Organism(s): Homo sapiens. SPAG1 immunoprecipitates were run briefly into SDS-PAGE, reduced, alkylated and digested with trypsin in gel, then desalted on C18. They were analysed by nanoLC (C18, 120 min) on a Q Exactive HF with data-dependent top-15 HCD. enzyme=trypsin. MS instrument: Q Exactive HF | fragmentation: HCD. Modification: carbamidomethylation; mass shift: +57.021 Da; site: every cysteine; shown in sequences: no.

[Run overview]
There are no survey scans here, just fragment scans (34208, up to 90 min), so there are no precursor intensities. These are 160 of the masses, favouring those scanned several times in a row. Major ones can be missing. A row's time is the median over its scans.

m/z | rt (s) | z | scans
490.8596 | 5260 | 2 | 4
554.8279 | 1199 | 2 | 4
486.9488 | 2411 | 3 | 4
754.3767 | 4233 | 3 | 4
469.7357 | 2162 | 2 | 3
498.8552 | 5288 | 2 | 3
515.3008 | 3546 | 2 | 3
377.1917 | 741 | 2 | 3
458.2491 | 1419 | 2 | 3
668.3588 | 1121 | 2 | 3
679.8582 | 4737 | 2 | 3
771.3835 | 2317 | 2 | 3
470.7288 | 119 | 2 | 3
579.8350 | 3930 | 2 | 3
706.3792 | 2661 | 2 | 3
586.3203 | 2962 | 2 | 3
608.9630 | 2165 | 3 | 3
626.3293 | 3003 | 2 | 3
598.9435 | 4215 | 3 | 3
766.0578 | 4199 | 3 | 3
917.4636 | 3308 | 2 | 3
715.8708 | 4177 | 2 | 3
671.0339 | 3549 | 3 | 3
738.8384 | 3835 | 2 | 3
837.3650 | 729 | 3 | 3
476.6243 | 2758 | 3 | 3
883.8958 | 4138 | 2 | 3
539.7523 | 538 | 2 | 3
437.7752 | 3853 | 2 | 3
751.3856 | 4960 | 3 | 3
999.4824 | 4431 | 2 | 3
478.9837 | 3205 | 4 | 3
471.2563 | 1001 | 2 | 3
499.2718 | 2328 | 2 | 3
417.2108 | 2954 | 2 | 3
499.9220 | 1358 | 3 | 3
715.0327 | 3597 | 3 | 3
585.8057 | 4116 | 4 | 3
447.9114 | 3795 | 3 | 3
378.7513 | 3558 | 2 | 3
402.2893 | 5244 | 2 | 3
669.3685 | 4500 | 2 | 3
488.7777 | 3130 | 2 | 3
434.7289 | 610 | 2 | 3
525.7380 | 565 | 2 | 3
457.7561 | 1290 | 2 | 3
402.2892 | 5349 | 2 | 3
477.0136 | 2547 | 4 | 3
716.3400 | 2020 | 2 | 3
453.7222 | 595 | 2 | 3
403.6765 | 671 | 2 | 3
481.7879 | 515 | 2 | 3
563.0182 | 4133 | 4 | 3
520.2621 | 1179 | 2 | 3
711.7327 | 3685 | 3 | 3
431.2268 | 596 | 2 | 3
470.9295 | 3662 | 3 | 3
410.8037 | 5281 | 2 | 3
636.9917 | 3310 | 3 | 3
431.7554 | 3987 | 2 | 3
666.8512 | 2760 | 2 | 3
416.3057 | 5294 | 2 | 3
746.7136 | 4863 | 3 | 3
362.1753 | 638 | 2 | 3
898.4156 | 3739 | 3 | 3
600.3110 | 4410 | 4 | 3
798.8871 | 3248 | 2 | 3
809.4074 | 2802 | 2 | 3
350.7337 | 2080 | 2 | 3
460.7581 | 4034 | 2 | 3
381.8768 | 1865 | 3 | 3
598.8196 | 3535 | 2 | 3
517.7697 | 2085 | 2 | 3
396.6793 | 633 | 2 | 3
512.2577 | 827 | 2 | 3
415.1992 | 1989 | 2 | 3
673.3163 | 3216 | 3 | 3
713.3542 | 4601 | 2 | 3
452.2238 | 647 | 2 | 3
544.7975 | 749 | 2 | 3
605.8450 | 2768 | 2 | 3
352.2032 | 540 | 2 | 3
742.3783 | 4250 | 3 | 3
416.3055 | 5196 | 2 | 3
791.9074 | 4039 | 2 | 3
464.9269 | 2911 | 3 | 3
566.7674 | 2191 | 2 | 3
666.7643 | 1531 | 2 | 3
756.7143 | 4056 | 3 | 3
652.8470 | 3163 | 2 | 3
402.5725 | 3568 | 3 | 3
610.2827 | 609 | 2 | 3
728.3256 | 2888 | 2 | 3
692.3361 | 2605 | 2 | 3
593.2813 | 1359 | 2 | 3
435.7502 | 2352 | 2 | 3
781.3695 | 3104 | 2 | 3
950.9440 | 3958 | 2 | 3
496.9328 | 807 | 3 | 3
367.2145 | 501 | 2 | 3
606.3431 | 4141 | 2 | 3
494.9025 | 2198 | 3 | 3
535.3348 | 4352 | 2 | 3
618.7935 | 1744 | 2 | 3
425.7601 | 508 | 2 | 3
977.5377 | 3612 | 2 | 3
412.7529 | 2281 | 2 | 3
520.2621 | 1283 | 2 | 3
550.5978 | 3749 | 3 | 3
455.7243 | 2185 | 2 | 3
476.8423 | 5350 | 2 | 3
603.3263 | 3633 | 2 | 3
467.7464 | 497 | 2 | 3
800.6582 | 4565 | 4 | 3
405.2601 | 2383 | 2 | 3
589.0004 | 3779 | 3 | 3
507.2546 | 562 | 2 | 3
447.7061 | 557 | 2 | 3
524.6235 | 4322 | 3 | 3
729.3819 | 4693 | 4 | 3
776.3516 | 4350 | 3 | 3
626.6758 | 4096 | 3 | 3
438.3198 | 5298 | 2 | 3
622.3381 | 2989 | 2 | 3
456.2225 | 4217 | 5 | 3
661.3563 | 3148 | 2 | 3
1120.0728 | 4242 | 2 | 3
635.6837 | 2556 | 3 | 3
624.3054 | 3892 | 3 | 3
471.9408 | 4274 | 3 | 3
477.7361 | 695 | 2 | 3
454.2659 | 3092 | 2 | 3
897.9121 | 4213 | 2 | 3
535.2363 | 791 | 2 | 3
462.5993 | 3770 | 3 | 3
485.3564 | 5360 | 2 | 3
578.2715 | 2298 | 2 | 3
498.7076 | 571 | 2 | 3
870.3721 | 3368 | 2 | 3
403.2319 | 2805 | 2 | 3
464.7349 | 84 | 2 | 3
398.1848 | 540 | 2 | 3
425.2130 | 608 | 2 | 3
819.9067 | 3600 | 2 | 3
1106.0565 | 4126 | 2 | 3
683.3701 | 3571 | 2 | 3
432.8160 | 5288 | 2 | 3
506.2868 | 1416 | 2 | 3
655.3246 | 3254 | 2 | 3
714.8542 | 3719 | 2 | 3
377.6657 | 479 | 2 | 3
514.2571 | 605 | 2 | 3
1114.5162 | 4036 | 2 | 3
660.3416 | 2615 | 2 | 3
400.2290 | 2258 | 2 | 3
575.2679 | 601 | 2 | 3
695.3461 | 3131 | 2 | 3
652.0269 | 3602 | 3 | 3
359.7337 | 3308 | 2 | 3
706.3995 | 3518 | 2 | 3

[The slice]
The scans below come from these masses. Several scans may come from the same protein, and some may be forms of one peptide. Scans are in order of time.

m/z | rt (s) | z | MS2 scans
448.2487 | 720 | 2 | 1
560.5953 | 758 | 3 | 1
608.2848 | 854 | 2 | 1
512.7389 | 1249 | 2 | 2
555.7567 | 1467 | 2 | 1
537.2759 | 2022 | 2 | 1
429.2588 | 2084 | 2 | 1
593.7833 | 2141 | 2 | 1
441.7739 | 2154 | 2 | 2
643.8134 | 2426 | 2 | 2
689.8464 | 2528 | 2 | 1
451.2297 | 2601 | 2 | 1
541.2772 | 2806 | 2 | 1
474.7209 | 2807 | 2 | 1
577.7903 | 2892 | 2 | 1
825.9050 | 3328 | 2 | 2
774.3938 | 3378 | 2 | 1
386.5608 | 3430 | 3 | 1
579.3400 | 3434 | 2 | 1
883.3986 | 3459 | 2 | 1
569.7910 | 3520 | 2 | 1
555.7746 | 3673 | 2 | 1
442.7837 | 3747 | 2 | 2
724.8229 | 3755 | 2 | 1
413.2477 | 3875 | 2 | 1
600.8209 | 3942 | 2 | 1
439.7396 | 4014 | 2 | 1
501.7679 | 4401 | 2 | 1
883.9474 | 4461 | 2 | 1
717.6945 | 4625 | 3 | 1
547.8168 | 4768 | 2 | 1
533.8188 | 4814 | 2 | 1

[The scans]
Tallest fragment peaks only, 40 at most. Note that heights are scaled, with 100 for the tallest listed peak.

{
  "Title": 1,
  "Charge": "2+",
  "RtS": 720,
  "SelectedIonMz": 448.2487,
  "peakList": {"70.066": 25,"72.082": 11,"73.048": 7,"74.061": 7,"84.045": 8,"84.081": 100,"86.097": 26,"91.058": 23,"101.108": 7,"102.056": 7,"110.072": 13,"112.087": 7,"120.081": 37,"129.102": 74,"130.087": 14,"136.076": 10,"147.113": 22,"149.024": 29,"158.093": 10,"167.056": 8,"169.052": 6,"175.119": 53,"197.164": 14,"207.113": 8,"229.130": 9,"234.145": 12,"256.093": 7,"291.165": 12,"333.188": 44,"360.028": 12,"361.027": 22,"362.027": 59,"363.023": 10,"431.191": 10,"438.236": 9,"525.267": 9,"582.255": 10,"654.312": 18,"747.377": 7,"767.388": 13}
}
Proposed sequence: KIESFGSK [confident]
Annotation: 84.045 [immonium E-H2O], 84.081 [immonium K-NH3], 86.097 [immonium L/I], 101.108 [a1], 102.056 [immonium E], 120.081 [immonium F], 129.102 [y1-H2O], 130.087 [y1-NH3], 147.113 [y1], 234.145 [y2], 291.165 [y3], 438.236 [y4], 525.267 [y5], 654.312 [y6], 767.388 [y7]

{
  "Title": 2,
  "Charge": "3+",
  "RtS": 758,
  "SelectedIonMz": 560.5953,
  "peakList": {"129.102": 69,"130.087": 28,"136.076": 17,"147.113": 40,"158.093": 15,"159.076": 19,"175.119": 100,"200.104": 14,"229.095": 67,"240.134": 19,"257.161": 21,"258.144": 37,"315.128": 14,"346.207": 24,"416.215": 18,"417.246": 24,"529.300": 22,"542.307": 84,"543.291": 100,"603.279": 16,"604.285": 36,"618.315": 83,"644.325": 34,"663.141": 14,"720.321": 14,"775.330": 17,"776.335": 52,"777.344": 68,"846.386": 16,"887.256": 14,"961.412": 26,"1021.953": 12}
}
Proposed sequence: KSAEIDSDDTGGSAAQK [confident]
Annotation: 129.102 [y1-H2O], 130.087 [y1-NH3], 147.113 [y1], 159.076 [int(SA)], 200.104 [int(AQ)], 257.161 [y2-H2O], 258.144 [y2-NH3], 346.207 [y3], 416.215 [b4], 417.246 [y4], 529.300 [b5], 543.291 [y6-H2O], 618.315 [y7], 644.325 [b6], 776.335 [y16++], 846.386 [b8], 961.412 [b9]

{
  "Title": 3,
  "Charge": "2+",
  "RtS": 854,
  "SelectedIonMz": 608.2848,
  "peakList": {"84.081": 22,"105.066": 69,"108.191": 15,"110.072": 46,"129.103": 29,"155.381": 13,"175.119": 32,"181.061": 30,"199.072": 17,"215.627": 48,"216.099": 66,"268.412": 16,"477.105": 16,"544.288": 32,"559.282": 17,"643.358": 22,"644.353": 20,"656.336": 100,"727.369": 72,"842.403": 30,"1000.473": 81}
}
Proposed sequence: SQSADAPGPTER [confident]
Annotation: 175.119 [y1], 199.072 [b2-NH3], 216.099 [b2], 559.282 [y5], 656.336 [y6], 727.369 [y7], 842.403 [y8], 1000.473 [y10]

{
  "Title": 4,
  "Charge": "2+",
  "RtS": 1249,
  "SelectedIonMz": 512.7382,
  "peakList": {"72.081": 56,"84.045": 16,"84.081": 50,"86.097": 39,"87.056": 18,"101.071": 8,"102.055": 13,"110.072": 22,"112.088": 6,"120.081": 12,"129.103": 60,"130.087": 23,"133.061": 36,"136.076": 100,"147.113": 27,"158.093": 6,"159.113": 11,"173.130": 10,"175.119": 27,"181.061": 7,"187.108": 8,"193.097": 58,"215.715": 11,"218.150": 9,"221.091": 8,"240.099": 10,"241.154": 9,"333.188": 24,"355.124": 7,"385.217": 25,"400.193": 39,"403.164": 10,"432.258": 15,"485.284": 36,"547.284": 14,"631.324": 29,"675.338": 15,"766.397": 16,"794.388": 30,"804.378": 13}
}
Proposed sequence: GYEQDVGTR [confident]
Annotation: 72.081 [immonium V], 84.045 [immonium E-H2O], 101.071 [immonium Q], 102.055 [immonium E], 112.088 [immonium R-NH3], 136.076 [immonium Y], 158.093 [y1-NH3], 175.119 [y1], 193.097 [a2], 221.091 [b2], 333.188 [y3], 432.258 [y4], 547.284 [y5], 675.338 [y6], 804.378 [y7]

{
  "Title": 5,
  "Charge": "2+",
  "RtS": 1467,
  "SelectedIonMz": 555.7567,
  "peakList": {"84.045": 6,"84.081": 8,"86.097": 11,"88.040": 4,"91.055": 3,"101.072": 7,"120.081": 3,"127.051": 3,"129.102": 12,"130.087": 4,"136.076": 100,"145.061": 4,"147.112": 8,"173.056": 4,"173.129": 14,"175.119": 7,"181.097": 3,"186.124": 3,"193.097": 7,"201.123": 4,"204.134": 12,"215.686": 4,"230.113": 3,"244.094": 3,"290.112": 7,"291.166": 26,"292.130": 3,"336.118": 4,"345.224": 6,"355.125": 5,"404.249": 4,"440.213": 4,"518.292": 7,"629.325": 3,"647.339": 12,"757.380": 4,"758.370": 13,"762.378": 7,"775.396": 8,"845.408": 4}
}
Proposed sequence: DGYQENISGK [confident]
Annotation: 84.045 [immonium E-H2O], 84.081 [immonium K-NH3], 86.097 [immonium L/I], 88.040 [a1], 101.072 [immonium Q], 129.102 [y1-H2O], 130.087 [y1-NH3], 136.076 [immonium Y], 145.061 [a2], 147.112 [y1], 173.056 [b2], 173.129 [int(IS-CO)], 186.124 [y2-H2O], 201.123 [int(IS)], 204.134 [y2], 244.094 [int(EN)], 291.166 [y3], 292.130 [int(YQ)], 336.118 [b3], 404.249 [y4], 518.292 [y5], 629.325 [y6-H2O], 647.339 [y6], 757.380 [y7-H2O], 758.370 [y7-NH3], 775.396 [y7]

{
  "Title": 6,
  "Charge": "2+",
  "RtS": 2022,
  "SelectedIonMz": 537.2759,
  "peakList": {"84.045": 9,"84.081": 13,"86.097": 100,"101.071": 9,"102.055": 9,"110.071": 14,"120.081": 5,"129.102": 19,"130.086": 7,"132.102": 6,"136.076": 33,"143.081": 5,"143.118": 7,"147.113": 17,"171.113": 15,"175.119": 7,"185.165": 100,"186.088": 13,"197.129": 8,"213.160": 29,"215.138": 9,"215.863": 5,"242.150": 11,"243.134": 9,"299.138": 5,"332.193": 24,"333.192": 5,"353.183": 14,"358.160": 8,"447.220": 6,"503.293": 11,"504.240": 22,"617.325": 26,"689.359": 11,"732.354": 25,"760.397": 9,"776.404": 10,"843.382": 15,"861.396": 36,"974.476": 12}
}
Proposed sequence: VLEDLGDGQK [confident]
Annotation: 84.045 [immonium E-H2O], 84.081 [immonium K-NH3], 86.097 [immonium L/I], 101.071 [immonium Q], 102.055 [immonium E], 129.102 [y1-H2O], 130.086 [y1-NH3], 143.118 [int(LG-CO)], 147.113 [y1], 171.113 [int(LG)], 185.165 [a2], 186.088 [int(GQ)], 213.160 [b2], 215.138 [int(LE-CO)], 243.134 [int(LE)], 332.193 [y3], 358.160 [int(LED)], 447.220 [y4], 504.240 [y5], 617.325 [y6], 732.354 [y7], 843.382 [y8-H2O], 861.396 [y8], 974.476 [y9]

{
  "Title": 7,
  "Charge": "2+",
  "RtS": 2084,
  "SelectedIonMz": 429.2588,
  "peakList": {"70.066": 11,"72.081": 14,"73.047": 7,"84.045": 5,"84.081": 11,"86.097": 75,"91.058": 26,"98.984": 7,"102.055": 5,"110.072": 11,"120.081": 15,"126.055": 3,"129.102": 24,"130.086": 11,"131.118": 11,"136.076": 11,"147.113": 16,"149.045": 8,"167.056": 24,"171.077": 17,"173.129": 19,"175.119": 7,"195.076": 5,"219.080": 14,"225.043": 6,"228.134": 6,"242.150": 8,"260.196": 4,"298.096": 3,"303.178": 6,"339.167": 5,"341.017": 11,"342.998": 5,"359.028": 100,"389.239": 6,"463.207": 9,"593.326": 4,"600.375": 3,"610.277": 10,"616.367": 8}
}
Proposed sequence: LQVQLEK [tentative]
Annotation: 72.081 [immonium V], 84.045 [immonium E-H2O], 84.081 [immonium K-NH3], 86.097 [immonium L/I], 102.055 [immonium E], 129.102 [y1-H2O], 130.086 [y1-NH3], 147.113 [y1], 242.150 [b2], 389.239 [y3], 616.367 [y5]

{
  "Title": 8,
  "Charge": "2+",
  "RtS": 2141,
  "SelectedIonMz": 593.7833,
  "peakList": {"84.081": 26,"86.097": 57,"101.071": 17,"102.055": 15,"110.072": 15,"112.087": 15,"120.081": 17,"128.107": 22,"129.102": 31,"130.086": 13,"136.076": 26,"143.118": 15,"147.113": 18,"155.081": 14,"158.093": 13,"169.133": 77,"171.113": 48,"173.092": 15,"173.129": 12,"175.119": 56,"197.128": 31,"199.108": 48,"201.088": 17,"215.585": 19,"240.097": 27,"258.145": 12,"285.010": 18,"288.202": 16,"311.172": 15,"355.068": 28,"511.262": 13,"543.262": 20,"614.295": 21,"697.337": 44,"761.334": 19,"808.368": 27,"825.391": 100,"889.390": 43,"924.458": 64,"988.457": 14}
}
Proposed sequence: TPVQM(+15.99)M(+31.99)YLR [fairly confident]
Annotation: 86.097 [immonium L/I], 101.071 [immonium Q], 112.087 [immonium R-NH3], 136.076 [immonium Y], 158.093 [y1-NH3], 171.113 [a2], 175.119 [y1], 199.108 [b2], 288.202 [y2], 511.262 [y8-CH4SO++], 543.262 [y8++], 614.295 [y4], 697.337 [y5-CH4SO], 761.334 [y5], 825.391 [y6-CH4SO], 889.390 [y6], 924.458 [y7-CH4SO], 988.457 [y7]

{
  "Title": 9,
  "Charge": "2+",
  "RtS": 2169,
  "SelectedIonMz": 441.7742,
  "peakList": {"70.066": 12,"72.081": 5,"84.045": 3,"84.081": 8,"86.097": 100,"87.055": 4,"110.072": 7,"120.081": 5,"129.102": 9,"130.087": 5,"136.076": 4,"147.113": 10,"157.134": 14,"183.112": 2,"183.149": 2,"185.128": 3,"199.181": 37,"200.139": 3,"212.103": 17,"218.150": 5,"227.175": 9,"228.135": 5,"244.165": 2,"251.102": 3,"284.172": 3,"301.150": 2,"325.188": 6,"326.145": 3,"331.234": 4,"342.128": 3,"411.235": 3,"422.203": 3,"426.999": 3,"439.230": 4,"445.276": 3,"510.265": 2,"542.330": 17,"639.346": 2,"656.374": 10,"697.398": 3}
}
Proposed sequence: LLNPNIAK [confident]
Annotation: 70.066 [immonium P], 84.081 [immonium K-NH3], 86.097 [immonium L/I], 87.055 [immonium N], 129.102 [y1-H2O], 130.087 [y1-NH3], 147.113 [y1], 157.134 [int(IA-CO)], 185.128 [int(IA)], 199.181 [a2], 200.139 [y2-H2O], 212.103 [int(NP)], 218.150 [y2], 227.175 [b2], 228.135 [int(LN)], 325.188 [int(LNP)], 326.145 [int(NPN)], 331.234 [y3], 439.230 [int(LNPN)], 445.276 [y4], 542.330 [y5], 639.346 [y6-NH3], 656.374 [y6]

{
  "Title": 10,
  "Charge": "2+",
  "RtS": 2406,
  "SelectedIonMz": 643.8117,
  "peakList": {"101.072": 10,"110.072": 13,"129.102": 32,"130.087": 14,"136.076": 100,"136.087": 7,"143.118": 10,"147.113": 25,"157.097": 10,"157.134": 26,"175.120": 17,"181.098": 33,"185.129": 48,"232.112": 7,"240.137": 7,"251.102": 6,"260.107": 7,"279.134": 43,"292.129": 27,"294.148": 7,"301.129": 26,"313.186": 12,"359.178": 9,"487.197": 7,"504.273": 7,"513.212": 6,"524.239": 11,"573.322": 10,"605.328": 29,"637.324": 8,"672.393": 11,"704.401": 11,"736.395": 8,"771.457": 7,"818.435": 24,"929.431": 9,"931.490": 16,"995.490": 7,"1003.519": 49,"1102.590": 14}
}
Proposed sequence: YQCVVLTEM(+15.99)K [confident]
Annotation: 101.072 [immonium Q], 129.102 [y1-H2O], 130.087 [y1-NH3], 136.076 [immonium Y], 147.113 [y1], 292.129 [b2], 294.148 [y2], 524.239 [y4], 573.322 [y5-CH4SO], 637.324 [y5], 672.393 [y6-CH4SO], 736.395 [y6], 771.457 [y7-CH4SO], 818.435 [y7-NH3], 931.490 [y8-CH4SO], 995.490 [y8]

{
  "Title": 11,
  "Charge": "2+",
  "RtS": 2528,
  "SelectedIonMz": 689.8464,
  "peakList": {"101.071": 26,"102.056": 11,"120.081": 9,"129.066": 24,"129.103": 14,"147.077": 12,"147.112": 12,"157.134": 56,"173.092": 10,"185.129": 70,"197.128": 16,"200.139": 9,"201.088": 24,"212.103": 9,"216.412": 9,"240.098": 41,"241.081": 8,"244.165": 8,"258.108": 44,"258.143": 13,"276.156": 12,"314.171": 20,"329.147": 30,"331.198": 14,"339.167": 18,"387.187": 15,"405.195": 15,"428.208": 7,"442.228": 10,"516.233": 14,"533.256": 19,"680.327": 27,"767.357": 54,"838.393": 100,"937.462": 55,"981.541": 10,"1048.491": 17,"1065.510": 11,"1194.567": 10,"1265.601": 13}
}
Proposed sequence: IAEQVASFQEEK [confident]
Annotation: 101.071 [immonium Q], 102.056 [immonium E], 120.081 [immonium F], 129.103 [y1-H2O], 147.112 [y1], 157.134 [a2], 173.092 [int(AE-CO)], 185.129 [b2], 201.088 [int(AE)], 240.098 [int(EQ-H2O)], 258.108 [int(EQ)], 258.143 [y2-H2O], 276.156 [y2], 314.171 [b3], 329.147 [int(AEQ)], 387.187 [y3-H2O], 405.195 [y3], 442.228 [b4], 516.233 [y4-NH3], 533.256 [y4], 680.327 [y5], 767.357 [y6], 838.393 [y7], 937.462 [y8], 1048.491 [y9-NH3], 1065.510 [y9], 1194.567 [y10], 1265.601 [y11]

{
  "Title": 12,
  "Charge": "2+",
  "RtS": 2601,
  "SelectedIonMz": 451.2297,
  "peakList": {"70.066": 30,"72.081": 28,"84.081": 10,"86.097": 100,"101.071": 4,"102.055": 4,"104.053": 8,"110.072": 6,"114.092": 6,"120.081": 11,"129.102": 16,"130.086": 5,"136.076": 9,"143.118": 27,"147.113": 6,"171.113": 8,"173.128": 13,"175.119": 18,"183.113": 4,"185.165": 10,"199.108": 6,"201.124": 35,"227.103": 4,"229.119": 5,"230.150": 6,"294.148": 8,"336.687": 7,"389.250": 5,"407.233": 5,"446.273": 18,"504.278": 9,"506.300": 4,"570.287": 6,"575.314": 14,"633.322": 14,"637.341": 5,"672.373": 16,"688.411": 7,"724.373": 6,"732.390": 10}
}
Proposed sequence: LSMYLM(+15.99)K [confident]
Annotation: 84.081 [immonium K-NH3], 86.097 [immonium L/I], 104.053 [immonium M], 129.102 [y1-H2O], 130.086 [y1-NH3], 136.076 [immonium Y], 147.113 [y1], 173.128 [a2], 183.113 [b2-H2O], 201.124 [b2], 230.150 [y2-CH4SO], 294.148 [y2], 407.233 [y3], 506.300 [y4-CH4SO], 637.341 [y5-CH4SO], 724.373 [y6-CH4SO]
Probably mixed in: GLVEDTLR [z=2] - 171.113 [b2], 175.119 [y1], 389.250 [y3], 504.278 [y4], 633.322 [y5], 732.390 [y6]

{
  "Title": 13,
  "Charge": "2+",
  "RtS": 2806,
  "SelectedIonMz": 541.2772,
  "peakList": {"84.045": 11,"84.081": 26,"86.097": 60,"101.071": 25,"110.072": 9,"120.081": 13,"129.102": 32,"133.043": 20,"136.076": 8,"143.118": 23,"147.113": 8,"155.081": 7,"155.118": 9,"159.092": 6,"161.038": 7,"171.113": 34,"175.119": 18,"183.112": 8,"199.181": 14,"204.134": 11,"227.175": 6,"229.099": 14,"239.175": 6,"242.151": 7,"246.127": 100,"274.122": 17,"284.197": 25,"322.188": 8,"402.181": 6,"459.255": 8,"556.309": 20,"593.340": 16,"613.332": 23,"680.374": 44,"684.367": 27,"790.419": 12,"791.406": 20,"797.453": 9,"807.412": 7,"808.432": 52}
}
Proposed sequence: CLQSGTLFR [confident]
Annotation: 84.045 [immonium Q-NH3], 86.097 [immonium L/I], 101.071 [immonium Q], 120.081 [immonium F], 133.043 [a1], 175.119 [y1], 242.151 [int(LQ)], 246.127 [a2], 274.122 [b2], 322.188 [y2], 402.181 [b3], 593.340 [y5], 680.374 [y6], 790.419 [y7-H2O], 791.406 [y7-NH3], 808.432 [y7]

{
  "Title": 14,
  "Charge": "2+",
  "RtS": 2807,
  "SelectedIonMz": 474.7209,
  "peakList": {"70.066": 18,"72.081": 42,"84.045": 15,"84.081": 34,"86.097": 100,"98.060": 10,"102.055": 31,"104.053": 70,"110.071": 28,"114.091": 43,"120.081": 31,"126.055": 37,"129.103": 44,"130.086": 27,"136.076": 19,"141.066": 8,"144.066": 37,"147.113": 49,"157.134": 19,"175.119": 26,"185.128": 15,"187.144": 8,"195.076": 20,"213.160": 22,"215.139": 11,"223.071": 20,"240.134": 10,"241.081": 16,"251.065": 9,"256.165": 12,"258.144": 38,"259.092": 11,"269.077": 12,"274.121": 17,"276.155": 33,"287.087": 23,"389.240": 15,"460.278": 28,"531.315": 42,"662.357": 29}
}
Proposed sequence: (+42.01)-EDMAALEK [fairly confident]
Annotation: 84.045 [immonium E-H2O], 84.081 [immonium K-NH3], 86.097 [immonium L/I], 102.055 [immonium E], 104.053 [immonium M], 129.103 [y1-H2O], 130.086 [y1-NH3], 144.066 [a1], 147.113 [y1], 157.134 [int(AL-CO)], 185.128 [int(AL)], 256.165 [int(AAL)], 258.144 [y2-H2O], 259.092 [a2], 269.077 [b2-H2O], 274.121 [int(MAA)], 276.155 [y2], 287.087 [b2], 389.240 [y3], 460.278 [y4], 531.315 [y5], 662.357 [y6]

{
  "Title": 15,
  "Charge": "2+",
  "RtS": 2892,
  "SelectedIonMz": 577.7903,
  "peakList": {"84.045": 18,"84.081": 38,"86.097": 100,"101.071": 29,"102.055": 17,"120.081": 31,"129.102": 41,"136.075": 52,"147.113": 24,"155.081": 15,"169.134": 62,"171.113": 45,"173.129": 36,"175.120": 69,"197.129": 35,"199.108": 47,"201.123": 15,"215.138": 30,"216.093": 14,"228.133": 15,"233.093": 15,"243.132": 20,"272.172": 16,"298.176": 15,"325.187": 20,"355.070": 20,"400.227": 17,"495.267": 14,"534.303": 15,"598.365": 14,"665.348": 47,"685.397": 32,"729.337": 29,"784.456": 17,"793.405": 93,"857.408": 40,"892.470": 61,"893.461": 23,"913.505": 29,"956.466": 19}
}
Relative to scan 8, this peptide measures about 31.99 Da lighter. Shared peaks include that scan's b2 and y1. Shifted by that mass: scan 8's y5 to 729.337, y6 to 857.408, y7 to 956.466.
Proposed sequence: TPVQMM(+15.99)YLR [tentative]; or TPVQM(+15.99)MYLR [tentative]
The site of the modification is ambiguous.
Annotation under the best match: 84.045 [immonium Q-NH3], 86.097 [immonium L/I], 101.071 [immonium Q], 136.075 [immonium Y], 171.113 [a2], 175.120 [y1], 199.108 [b2], 298.176 [b3], 325.187 [int(PVQ)], 534.303 [y4-CH4SO], 665.348 [y5-CH4SO], 729.337 [y5], 793.405 [y6-CH4SO], 857.408 [y6], 892.470 [y7-CH4SO], 956.466 [y7]

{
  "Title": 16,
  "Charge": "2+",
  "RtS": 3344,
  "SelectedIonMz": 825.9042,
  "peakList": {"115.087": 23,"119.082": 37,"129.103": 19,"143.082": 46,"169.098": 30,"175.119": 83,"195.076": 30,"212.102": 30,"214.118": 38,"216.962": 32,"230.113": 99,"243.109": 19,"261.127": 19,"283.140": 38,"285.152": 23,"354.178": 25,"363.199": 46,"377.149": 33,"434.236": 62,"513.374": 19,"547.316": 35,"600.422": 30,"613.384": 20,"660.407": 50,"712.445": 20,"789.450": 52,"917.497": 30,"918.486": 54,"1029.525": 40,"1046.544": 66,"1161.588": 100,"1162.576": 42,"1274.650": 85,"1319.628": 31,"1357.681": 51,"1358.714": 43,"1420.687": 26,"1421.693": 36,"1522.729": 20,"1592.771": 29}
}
Proposed sequence: TQM(+15.99)LDQEELLASTR [confident]
Annotation: 175.119 [y1], 212.102 [b2-H2O], 230.113 [b2], 261.127 [int(M(+15.99)L)], 363.199 [y3], 377.149 [b3], 434.236 [y4], 547.316 [y5], 660.407 [y6], 789.450 [y7], 918.486 [y8], 1029.525 [y9-NH3], 1046.544 [y9], 1161.588 [y10], 1274.650 [y11], 1421.693 [y12]

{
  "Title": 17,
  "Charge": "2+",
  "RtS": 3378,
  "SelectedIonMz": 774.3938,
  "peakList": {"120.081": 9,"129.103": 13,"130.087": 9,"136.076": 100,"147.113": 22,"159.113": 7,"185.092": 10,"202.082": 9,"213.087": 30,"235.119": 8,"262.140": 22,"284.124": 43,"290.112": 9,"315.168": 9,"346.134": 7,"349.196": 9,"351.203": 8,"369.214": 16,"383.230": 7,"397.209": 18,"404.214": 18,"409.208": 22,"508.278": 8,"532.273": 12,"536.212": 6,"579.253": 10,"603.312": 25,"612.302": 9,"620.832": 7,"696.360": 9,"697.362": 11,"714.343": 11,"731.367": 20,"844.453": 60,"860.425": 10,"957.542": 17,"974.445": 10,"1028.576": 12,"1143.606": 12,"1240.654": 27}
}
Proposed sequence: GSYPDAILQAQAADK [fairly confident]
Annotation: 129.103 [y1-H2O], 130.087 [y1-NH3], 136.076 [immonium Y], 147.113 [y1], 185.092 [int(PD-CO)], 213.087 [int(PD)], 262.140 [y2], 284.124 [int(PDA)], 290.112 [b3-H2O], 315.168 [y3-H2O], 397.209 [int(PDAI)], 404.214 [y4], 532.273 [y5], 603.312 [y6], 620.832 [y12++], 714.343 [y7-NH3], 731.367 [y7], 844.453 [y8], 957.542 [y9], 1028.576 [y10], 1143.606 [y11], 1240.654 [y12]

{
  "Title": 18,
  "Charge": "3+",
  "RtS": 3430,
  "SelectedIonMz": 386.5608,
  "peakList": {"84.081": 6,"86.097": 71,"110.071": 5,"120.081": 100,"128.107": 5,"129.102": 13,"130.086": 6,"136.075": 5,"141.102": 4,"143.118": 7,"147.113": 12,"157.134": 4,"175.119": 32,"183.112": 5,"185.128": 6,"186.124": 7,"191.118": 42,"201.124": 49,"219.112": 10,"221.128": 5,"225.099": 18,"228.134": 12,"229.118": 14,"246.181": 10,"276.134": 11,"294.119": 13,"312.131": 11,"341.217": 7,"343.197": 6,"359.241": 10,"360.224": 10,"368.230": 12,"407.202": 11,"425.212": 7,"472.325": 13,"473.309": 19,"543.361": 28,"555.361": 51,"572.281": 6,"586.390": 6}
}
Proposed sequence: SHSIFLINVK [confident]
Annotation: 84.081 [immonium K-NH3], 86.097 [immonium L/I], 110.071 [immonium H], 120.081 [immonium F], 129.102 [y1-H2O], 130.086 [y1-NH3], 147.113 [y1], 183.112 [int(SI-H2O)], 201.124 [int(SI)], 225.099 [b2], 228.134 [int(IN)], 246.181 [y2], 294.119 [b3-H2O], 312.131 [b3], 341.217 [int(LIN)], 343.197 [y3-NH3], 360.224 [y3], 407.202 [b4-H2O], 425.212 [b4], 473.309 [y4], 572.281 [b5], 586.390 [y5]

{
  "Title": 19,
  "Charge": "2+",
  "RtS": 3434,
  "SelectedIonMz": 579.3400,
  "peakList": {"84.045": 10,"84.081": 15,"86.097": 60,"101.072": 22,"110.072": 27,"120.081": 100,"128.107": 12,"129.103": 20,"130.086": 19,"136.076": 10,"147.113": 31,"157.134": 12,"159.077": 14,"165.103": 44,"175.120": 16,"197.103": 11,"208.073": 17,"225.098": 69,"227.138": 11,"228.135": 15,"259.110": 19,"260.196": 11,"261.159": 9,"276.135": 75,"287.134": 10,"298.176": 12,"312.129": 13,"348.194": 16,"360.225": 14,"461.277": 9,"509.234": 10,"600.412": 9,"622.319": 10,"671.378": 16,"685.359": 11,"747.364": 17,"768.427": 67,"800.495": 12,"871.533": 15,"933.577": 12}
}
The same neutral mass as scan 18, at another charge and at about the same time. The peaks in common include that scan's b2, b3, y1 and y3.
Proposed sequence: SHSIFLINVK [confident]
Annotation: 84.081 [immonium K-NH3], 86.097 [immonium L/I], 110.072 [immonium H], 120.081 [immonium F], 129.103 [y1-H2O], 130.086 [y1-NH3], 147.113 [y1], 197.103 [a2], 225.098 [b2], 228.135 [int(IN)], 261.159 [int(IF)], 312.129 [b3], 348.194 [int(SIF)], 360.225 [y3], 461.277 [int(SIFL)], 933.577 [y8]

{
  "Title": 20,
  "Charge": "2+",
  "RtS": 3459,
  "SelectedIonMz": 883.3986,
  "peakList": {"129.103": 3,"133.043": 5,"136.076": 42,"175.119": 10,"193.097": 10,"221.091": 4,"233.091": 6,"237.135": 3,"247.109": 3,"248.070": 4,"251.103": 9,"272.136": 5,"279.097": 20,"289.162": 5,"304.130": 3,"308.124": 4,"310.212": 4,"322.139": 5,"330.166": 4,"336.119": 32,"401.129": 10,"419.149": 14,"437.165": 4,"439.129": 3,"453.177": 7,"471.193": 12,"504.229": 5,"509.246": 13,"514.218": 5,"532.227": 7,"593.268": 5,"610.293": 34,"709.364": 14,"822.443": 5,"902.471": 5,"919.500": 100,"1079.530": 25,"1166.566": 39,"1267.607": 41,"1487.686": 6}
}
Proposed sequence: YDGYTSCPLVTGYNR [confident]
Annotation: 133.043 [immonium C(cam)], 136.076 [immonium Y], 175.119 [y1], 193.097 [int(GY-CO)], 221.091 [int(GY)], 248.070 [int(SC)], 251.103 [a2], 272.136 [y2-NH3], 279.097 [b2], 289.162 [y2], 304.130 [int(GYT-H2O)], 308.124 [a3], 310.212 [int(PLV)], 322.139 [int(GYT)], 336.119 [b3], 437.165 [int(DGYT)], 509.246 [y4], 593.268 [y5-NH3], 610.293 [y5], 709.364 [y6], 822.443 [y7], 902.471 [y8-NH3], 919.500 [y8], 1079.530 [y9], 1166.566 [y10], 1267.607 [y11], 1487.686 [y13]

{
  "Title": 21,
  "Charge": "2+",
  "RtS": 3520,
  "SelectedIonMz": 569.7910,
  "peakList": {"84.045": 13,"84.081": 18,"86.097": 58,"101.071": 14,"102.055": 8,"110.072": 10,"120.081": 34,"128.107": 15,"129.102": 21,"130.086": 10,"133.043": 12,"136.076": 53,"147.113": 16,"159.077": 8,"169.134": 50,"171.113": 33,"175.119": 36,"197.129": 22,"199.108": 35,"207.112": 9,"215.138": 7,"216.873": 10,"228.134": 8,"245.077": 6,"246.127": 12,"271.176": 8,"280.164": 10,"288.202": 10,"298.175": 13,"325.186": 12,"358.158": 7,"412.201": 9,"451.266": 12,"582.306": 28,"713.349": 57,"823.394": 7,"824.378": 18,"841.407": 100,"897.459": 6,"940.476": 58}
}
Relative to scan 8, this peptide measures about 47.98 Da lighter. Recurring here: that scan's b2, y1 and y2. Shifted by that mass: scan 8's y5 to 713.349, y6 to 841.407, y7 to 940.476.
Proposed sequence: TPVQMMYLR [confident]
Annotation: 84.045 [immonium Q-NH3], 86.097 [immonium L/I], 101.071 [immonium Q], 136.076 [immonium Y], 169.134 [int(PV-CO)], 171.113 [a2], 175.119 [y1], 197.129 [int(PV)], 199.108 [b2], 228.134 [int(VQ)], 271.176 [y2-NH3], 280.164 [b3-H2O], 288.202 [y2], 298.175 [b3], 325.186 [int(PVQ)], 451.266 [y3], 582.306 [y4], 713.349 [y5], 824.378 [y6-NH3], 841.407 [y6], 940.476 [y7]

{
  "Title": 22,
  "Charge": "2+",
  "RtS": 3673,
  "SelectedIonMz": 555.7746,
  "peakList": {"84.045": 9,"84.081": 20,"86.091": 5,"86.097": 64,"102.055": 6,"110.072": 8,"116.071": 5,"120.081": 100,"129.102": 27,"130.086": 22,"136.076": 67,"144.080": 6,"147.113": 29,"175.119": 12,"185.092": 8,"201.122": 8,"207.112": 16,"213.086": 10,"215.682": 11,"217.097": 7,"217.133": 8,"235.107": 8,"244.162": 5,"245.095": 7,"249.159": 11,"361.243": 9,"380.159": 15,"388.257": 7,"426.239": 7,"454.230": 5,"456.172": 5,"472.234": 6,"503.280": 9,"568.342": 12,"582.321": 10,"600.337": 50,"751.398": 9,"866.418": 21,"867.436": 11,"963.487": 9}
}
Proposed sequence: FPDENFTLK [fairly confident]
Annotation: 84.045 [immonium E-H2O], 84.081 [immonium K-NH3], 86.097 [immonium L/I], 102.055 [immonium E], 120.081 [immonium F], 129.102 [y1-H2O], 130.086 [y1-NH3], 147.113 [y1], 185.092 [int(PD-CO)], 213.086 [int(PD)], 217.133 [a2], 361.243 [y3], 456.172 [int(PDEN)], 751.398 [y6], 866.418 [y7], 963.487 [y8]

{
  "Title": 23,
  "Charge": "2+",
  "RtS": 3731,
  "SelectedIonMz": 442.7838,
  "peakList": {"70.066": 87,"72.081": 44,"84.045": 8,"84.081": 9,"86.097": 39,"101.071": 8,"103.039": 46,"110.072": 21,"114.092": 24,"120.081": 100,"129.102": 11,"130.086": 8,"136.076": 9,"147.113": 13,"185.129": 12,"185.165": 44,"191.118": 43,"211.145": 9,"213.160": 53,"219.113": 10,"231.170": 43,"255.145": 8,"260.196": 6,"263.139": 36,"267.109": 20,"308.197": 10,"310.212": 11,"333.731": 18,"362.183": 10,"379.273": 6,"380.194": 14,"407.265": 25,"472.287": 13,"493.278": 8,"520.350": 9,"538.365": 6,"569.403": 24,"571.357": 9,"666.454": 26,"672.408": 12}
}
Proposed sequence: FAPPLVIK [tentative]
Annotation: 70.066 [immonium P], 72.081 [immonium V], 84.081 [immonium K-NH3], 86.097 [immonium L/I], 120.081 [immonium F], 129.102 [y1-H2O], 130.086 [y1-NH3], 147.113 [y1], 185.165 [int(LV-CO)], 191.118 [a2], 211.145 [int(PL)], 213.160 [int(LV)], 219.113 [b2], 260.196 [y2], 308.197 [int(PPL)], 310.212 [int(PLV)], 333.731 [y6++], 407.265 [int(PPLV)], 520.350 [int(PPLVI)], 569.403 [y5], 666.454 [y6]

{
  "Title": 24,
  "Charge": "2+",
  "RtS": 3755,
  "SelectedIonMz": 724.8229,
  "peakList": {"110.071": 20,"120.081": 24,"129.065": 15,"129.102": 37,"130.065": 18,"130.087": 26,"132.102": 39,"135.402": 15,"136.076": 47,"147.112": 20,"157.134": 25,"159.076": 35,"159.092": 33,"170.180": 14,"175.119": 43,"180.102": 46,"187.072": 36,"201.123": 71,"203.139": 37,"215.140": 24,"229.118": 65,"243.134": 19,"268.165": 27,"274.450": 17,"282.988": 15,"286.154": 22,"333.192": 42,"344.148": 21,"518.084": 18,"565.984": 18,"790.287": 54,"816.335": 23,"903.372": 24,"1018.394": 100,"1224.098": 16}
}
Proposed sequence: SDNKDDDIDIDAI [fairly confident]
Annotation: 132.102 [y1], 203.139 [y2], 344.148 [int(DDI)], 790.287 [b7], 903.372 [b8], 1018.394 [b9]

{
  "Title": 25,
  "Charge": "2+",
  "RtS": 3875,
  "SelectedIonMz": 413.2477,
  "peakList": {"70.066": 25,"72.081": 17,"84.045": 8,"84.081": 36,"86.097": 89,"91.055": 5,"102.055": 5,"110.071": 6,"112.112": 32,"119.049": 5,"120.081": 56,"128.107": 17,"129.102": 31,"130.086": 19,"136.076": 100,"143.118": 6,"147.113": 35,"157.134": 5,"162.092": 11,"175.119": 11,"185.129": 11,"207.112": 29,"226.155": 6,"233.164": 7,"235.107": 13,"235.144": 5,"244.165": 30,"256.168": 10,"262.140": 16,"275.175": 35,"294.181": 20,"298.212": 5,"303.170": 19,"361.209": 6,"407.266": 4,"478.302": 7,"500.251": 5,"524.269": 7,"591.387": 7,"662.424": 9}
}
Proposed sequence: YALAIFK [confident]
Annotation: 84.081 [immonium K-NH3], 86.097 [immonium L/I], 120.081 [immonium F], 129.102 [y1-H2O], 130.086 [y1-NH3], 136.076 [immonium Y], 147.113 [y1], 157.134 [int(AL-CO)], 185.129 [int(AL)], 207.112 [a2], 235.107 [b2], 256.168 [int(ALA)], 294.181 [y2], 298.212 [int(LAI)], 407.266 [y3], 478.302 [y4], 591.387 [y5], 662.424 [y6]

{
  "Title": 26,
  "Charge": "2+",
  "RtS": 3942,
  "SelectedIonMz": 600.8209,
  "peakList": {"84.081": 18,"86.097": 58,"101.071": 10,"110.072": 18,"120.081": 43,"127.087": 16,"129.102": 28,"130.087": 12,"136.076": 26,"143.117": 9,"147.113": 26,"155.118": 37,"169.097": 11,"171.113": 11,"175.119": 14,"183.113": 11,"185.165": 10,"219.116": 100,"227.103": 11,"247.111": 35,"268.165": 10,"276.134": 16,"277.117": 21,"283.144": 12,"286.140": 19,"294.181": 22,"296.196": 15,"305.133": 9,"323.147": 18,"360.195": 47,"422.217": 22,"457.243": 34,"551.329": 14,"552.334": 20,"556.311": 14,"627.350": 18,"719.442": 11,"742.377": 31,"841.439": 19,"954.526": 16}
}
Proposed sequence: M(+15.99)VLVN(+0.98)AVYFK [confident]
Annotation: 84.081 [immonium K-NH3], 86.097 [immonium L/I], 120.081 [immonium F], 129.102 [y1-H2O], 130.087 [y1-NH3], 136.076 [immonium Y], 143.117 [int(AV-CO)], 147.113 [y1], 171.113 [int(AV)], 183.113 [b2-CH4SO], 219.116 [a2], 247.111 [b2], 286.140 [int(VN(+0.98)A)], 294.181 [y2], 296.196 [b3-CH4SO], 360.195 [b3], 457.243 [y3], 556.311 [y4], 627.350 [y5], 742.377 [y6], 841.439 [y7], 954.526 [y8]

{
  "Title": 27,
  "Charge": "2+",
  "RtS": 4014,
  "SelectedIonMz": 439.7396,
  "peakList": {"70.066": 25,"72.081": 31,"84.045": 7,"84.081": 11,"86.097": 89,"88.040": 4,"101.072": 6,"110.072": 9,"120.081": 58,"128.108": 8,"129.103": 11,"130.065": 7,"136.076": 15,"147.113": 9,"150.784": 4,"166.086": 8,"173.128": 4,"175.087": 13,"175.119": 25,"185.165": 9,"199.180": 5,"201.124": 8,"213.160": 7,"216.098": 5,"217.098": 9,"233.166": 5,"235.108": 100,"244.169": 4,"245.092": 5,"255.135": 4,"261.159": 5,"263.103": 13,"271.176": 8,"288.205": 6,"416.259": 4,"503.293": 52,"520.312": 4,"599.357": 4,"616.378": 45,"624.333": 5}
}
Proposed sequence: DFLSQLR [confident]
Annotation: 84.045 [immonium Q-NH3], 86.097 [immonium L/I], 88.040 [a1], 101.072 [immonium Q], 120.081 [immonium F], 173.128 [int(LS-CO)], 175.119 [y1], 201.124 [int(LS)], 216.098 [int(SQ)], 233.166 [int(FL-CO)], 235.108 [a2], 245.092 [b2-H2O], 261.159 [int(FL)], 263.103 [b2], 271.176 [y2-NH3], 288.205 [y2], 416.259 [y3], 503.293 [y4], 599.357 [y5-NH3], 616.378 [y5]

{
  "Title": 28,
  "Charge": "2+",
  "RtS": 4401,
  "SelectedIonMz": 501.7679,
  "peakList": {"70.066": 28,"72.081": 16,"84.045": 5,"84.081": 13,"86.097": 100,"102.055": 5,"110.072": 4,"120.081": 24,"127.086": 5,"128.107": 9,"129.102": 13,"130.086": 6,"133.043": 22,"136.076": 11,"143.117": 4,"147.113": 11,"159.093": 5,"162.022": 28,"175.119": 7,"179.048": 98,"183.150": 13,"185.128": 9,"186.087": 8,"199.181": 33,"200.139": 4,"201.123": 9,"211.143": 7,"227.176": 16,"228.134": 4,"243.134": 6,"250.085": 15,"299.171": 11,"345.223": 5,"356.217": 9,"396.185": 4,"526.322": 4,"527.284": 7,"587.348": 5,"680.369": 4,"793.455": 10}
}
Proposed sequence: LIEVANLAC [confident]
Annotation: 72.081 [immonium V], 84.045 [immonium E-H2O], 86.097 [immonium L/I], 102.055 [immonium E], 133.043 [immonium C(cam)], 179.048 [y1], 185.128 [int(LA)], 186.087 [int(AN)], 199.181 [a2], 200.139 [int(NL-CO)], 227.176 [b2], 228.134 [int(NL)], 243.134 [int(IE)], 250.085 [y2], 299.171 [int(ANL)], 356.217 [b3], 526.322 [b5]

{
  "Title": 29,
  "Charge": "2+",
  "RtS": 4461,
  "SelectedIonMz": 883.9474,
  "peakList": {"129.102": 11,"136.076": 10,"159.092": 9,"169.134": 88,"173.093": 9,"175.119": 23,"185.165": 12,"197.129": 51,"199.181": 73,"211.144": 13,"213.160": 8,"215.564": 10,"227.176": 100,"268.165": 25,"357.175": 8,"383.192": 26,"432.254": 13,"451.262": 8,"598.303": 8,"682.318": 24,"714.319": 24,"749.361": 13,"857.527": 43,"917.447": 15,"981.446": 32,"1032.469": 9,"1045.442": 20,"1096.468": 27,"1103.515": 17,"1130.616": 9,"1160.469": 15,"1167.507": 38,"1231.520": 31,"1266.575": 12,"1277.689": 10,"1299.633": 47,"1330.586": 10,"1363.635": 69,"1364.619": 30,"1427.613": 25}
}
Proposed sequence: LLIPVADGM(+15.99)NEM(+15.99)YLR [confident]
Annotation: 136.076 [immonium Y], 175.119 [y1], 199.181 [a2], 227.176 [b2], 268.165 [int(PVA)], 383.192 [int(PVAD)], 451.262 [y3], 598.303 [y4], 682.318 [y12-CH4SO++], 714.319 [y12++], 981.446 [y8-CH4SO], 1045.442 [y8], 1096.468 [y9-CH4SO], 1160.469 [y9], 1167.507 [y10-CH4SO], 1231.520 [y10], 1266.575 [y11-CH4SO], 1330.586 [y11], 1363.635 [y12-CH4SO], 1427.613 [y12]

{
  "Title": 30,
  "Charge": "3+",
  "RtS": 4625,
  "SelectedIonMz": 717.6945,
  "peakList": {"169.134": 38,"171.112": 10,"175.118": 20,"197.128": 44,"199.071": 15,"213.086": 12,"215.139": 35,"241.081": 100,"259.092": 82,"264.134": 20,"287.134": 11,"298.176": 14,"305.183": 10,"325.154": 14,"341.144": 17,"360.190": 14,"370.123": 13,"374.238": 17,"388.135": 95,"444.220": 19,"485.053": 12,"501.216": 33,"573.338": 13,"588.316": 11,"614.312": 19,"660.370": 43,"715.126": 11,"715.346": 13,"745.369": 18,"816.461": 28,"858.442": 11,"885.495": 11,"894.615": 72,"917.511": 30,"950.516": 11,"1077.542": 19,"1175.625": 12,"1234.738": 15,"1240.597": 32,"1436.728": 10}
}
Proposed sequence: (+42.01)-SEEIITPVYCTGVSAQVQK [confident]
Annotation: 169.134 [int(PV-CO)], 197.128 [int(PV)], 215.139 [int(IT)], 241.081 [b2-H2O], 259.092 [b2], 287.134 [int(SAQ)], 298.176 [int(TPV)], 370.123 [b3-H2O], 374.238 [y3], 388.135 [b3], 501.216 [b4], 573.338 [y5], 614.312 [b5], 660.370 [y6], 715.346 [b6], 816.461 [y8], 917.511 [y9], 1077.542 [y10], 1240.597 [y11], 1436.728 [y13]

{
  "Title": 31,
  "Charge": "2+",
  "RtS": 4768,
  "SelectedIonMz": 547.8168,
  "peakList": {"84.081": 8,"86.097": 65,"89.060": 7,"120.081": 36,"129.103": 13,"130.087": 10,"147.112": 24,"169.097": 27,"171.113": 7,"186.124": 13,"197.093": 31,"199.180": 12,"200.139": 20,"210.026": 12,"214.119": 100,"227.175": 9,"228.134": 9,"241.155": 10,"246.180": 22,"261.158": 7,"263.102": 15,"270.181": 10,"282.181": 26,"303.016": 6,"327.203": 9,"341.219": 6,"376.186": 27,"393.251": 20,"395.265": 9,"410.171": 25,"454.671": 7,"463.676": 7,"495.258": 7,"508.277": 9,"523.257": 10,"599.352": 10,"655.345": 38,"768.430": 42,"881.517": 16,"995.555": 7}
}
Proposed sequence: VNILFDFVK [confident]
Annotation: 84.081 [immonium K-NH3], 86.097 [immonium L/I], 120.081 [immonium F], 129.103 [y1-H2O], 130.087 [y1-NH3], 147.112 [y1], 186.124 [a2], 197.093 [b2-NH3], 199.180 [int(IL-CO)], 200.139 [int(NI-CO)], 214.119 [b2], 227.175 [int(IL)], 228.134 [int(NI)], 246.180 [y2], 261.158 [int(LF)], 263.102 [int(FD)], 327.203 [b3], 341.219 [int(NIL)], 376.186 [int(LFD)], 393.251 [y3], 410.171 [int(FDF)], 508.277 [y4], 523.257 [int(LFDF)], 655.345 [y5], 768.430 [y6], 881.517 [y7], 995.555 [y8]

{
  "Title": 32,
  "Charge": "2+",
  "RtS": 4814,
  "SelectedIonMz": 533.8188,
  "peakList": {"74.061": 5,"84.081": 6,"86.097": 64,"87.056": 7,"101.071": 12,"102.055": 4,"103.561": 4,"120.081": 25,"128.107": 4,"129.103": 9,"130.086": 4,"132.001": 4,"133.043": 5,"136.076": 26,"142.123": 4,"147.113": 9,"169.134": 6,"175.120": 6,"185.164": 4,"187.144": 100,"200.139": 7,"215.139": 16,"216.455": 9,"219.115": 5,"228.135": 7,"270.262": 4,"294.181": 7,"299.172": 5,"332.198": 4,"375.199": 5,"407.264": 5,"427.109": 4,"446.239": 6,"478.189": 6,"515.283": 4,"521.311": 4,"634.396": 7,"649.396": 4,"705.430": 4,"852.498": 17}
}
Proposed sequence: TLFALNLFK [confident]
Annotation: 74.061 [a1], 84.081 [immonium K-NH3], 86.097 [immonium L/I], 87.056 [immonium N], 120.081 [immonium F], 129.103 [y1-H2O], 130.086 [y1-NH3], 147.113 [y1], 187.144 [a2], 200.139 [int(LN-CO)], 215.139 [b2], 219.115 [int(FA)], 228.135 [int(LN)], 294.181 [y2], 299.172 [int(ALN)], 332.198 [int(LFA)], 407.264 [y3], 446.239 [int(FALN)], 521.311 [y4], 634.396 [y5], 705.430 [y6], 852.498 [y7]

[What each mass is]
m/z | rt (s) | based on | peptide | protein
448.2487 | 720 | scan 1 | KIESFGSK | PPIF
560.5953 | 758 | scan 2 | KSAEIDSDDTGGSAAQK | KIF5B
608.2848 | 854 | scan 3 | SQSADAPGPTER | HOMER3
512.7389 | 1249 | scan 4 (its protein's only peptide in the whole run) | GYEQDVGTR | ST6GALNAC1 (rests on one peptide)
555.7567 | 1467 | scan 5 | DGYQENISGK | SCEL
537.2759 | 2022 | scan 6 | VLEDLGDGQK | PLS3
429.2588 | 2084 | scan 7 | LQVQLEK (only a guess) | MYO5B, if the peptide is right
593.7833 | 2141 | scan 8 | TPVQM(+15.99)M(+31.99)YLR | SERPINB2
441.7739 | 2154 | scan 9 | LLNPNIAK | UPP1
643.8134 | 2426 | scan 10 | YQCVVLTEM(+15.99)K | UBA6
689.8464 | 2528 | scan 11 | IAEQVASFQEEK | CTNNA1
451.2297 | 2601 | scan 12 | LSMYLM(+15.99)K | SQOR
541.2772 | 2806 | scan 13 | CLQSGTLFR | CAPN1
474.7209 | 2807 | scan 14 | (+42.01)-EDMAALEK | TUBA1A (or a close relative)
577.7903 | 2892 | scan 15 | TPVQMM(+15.99)YLR (site uncertain) | SERPINB2
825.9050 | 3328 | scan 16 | TQM(+15.99)LDQEELLASTR | KIF5B
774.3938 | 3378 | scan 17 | GSYPDAILQAQAADK | SERPINB2
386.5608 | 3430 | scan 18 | SHSIFLINVK | KIF5B
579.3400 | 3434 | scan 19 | SHSIFLINVK | KIF5B
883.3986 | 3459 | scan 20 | YDGYTSCPLVTGYNR | SQOR
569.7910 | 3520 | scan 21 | TPVQMMYLR | SERPINB2
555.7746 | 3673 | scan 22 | FPDENFTLK | PPIF
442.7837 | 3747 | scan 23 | FAPPLVIK (uncertain) | OAT, if the peptide is right
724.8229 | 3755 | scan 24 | SDNKDDDIDIDAI | EIF5
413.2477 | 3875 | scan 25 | YALAIFK | TBC1D2
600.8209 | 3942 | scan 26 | M(+15.99)VLVN(+0.98)AVYFK | SERPINB2 (or a close relative)
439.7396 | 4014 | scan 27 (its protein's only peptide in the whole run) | DFLSQLR | RIPK3 (rests on one peptide)
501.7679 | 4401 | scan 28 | LIEVANLAC | CTNNA1
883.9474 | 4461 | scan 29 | LLIPVADGM(+15.99)NEM(+15.99)YLR | FERMT1
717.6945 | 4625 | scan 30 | (+42.01)-SEEIITPVYCTGVSAQVQK | CAPN1
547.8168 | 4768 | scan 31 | VNILFDFVK | EIF5
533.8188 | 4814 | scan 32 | TLFALNLFK | SERPINB2

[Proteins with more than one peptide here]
- Scans 1 and 22: 2 peptides of Peptidyl-prolyl cis-trans isomerase F, mitochondrial (PPIF, P30405). These scans cover residues 125-133 and 183-190 of its 207 residues.
- Scans 2, 16, 18 and 19: 3 peptides of Kinesin-1 heavy chain (KIF5B, P33176). These scans cover residues 204-213, 451-464 and 813-829 of its 963 residues.
- Scans 8, 15, 17, 21, 26 and 32: 4 peptides of Plasminogen activator inhibitor 2 (SERPINB2, P05120). These scans cover residues 9-17, 88-102, 196-205 and 230-238 of its 415 residues. 1 of the peptides could also come from a close relative.
- Scans 11 and 28: 2 peptides of Catenin alpha-1 (CTNNA1, P35221). These scans cover residues 430-438 and 684-695 of its 906 residues.
- Scans 12 and 20: 2 peptides of Sulfide:quinone oxidoreductase, mitochondrial (SQOR, Q9Y6N5). These scans cover residues 373-387 and 412-418 of its 450 residues.
- Scans 13 and 30: 2 peptides of Calpain-1 catalytic subunit (CAPN1, P07384). These scans cover residues 2-20 and 49-57 of its 714 residues.
- Scans 24 and 31: 2 peptides of Eukaryotic translation initiation factor 5 (EIF5, P55010). These scans cover residues 240-248 and 419-431 of its 431 residues.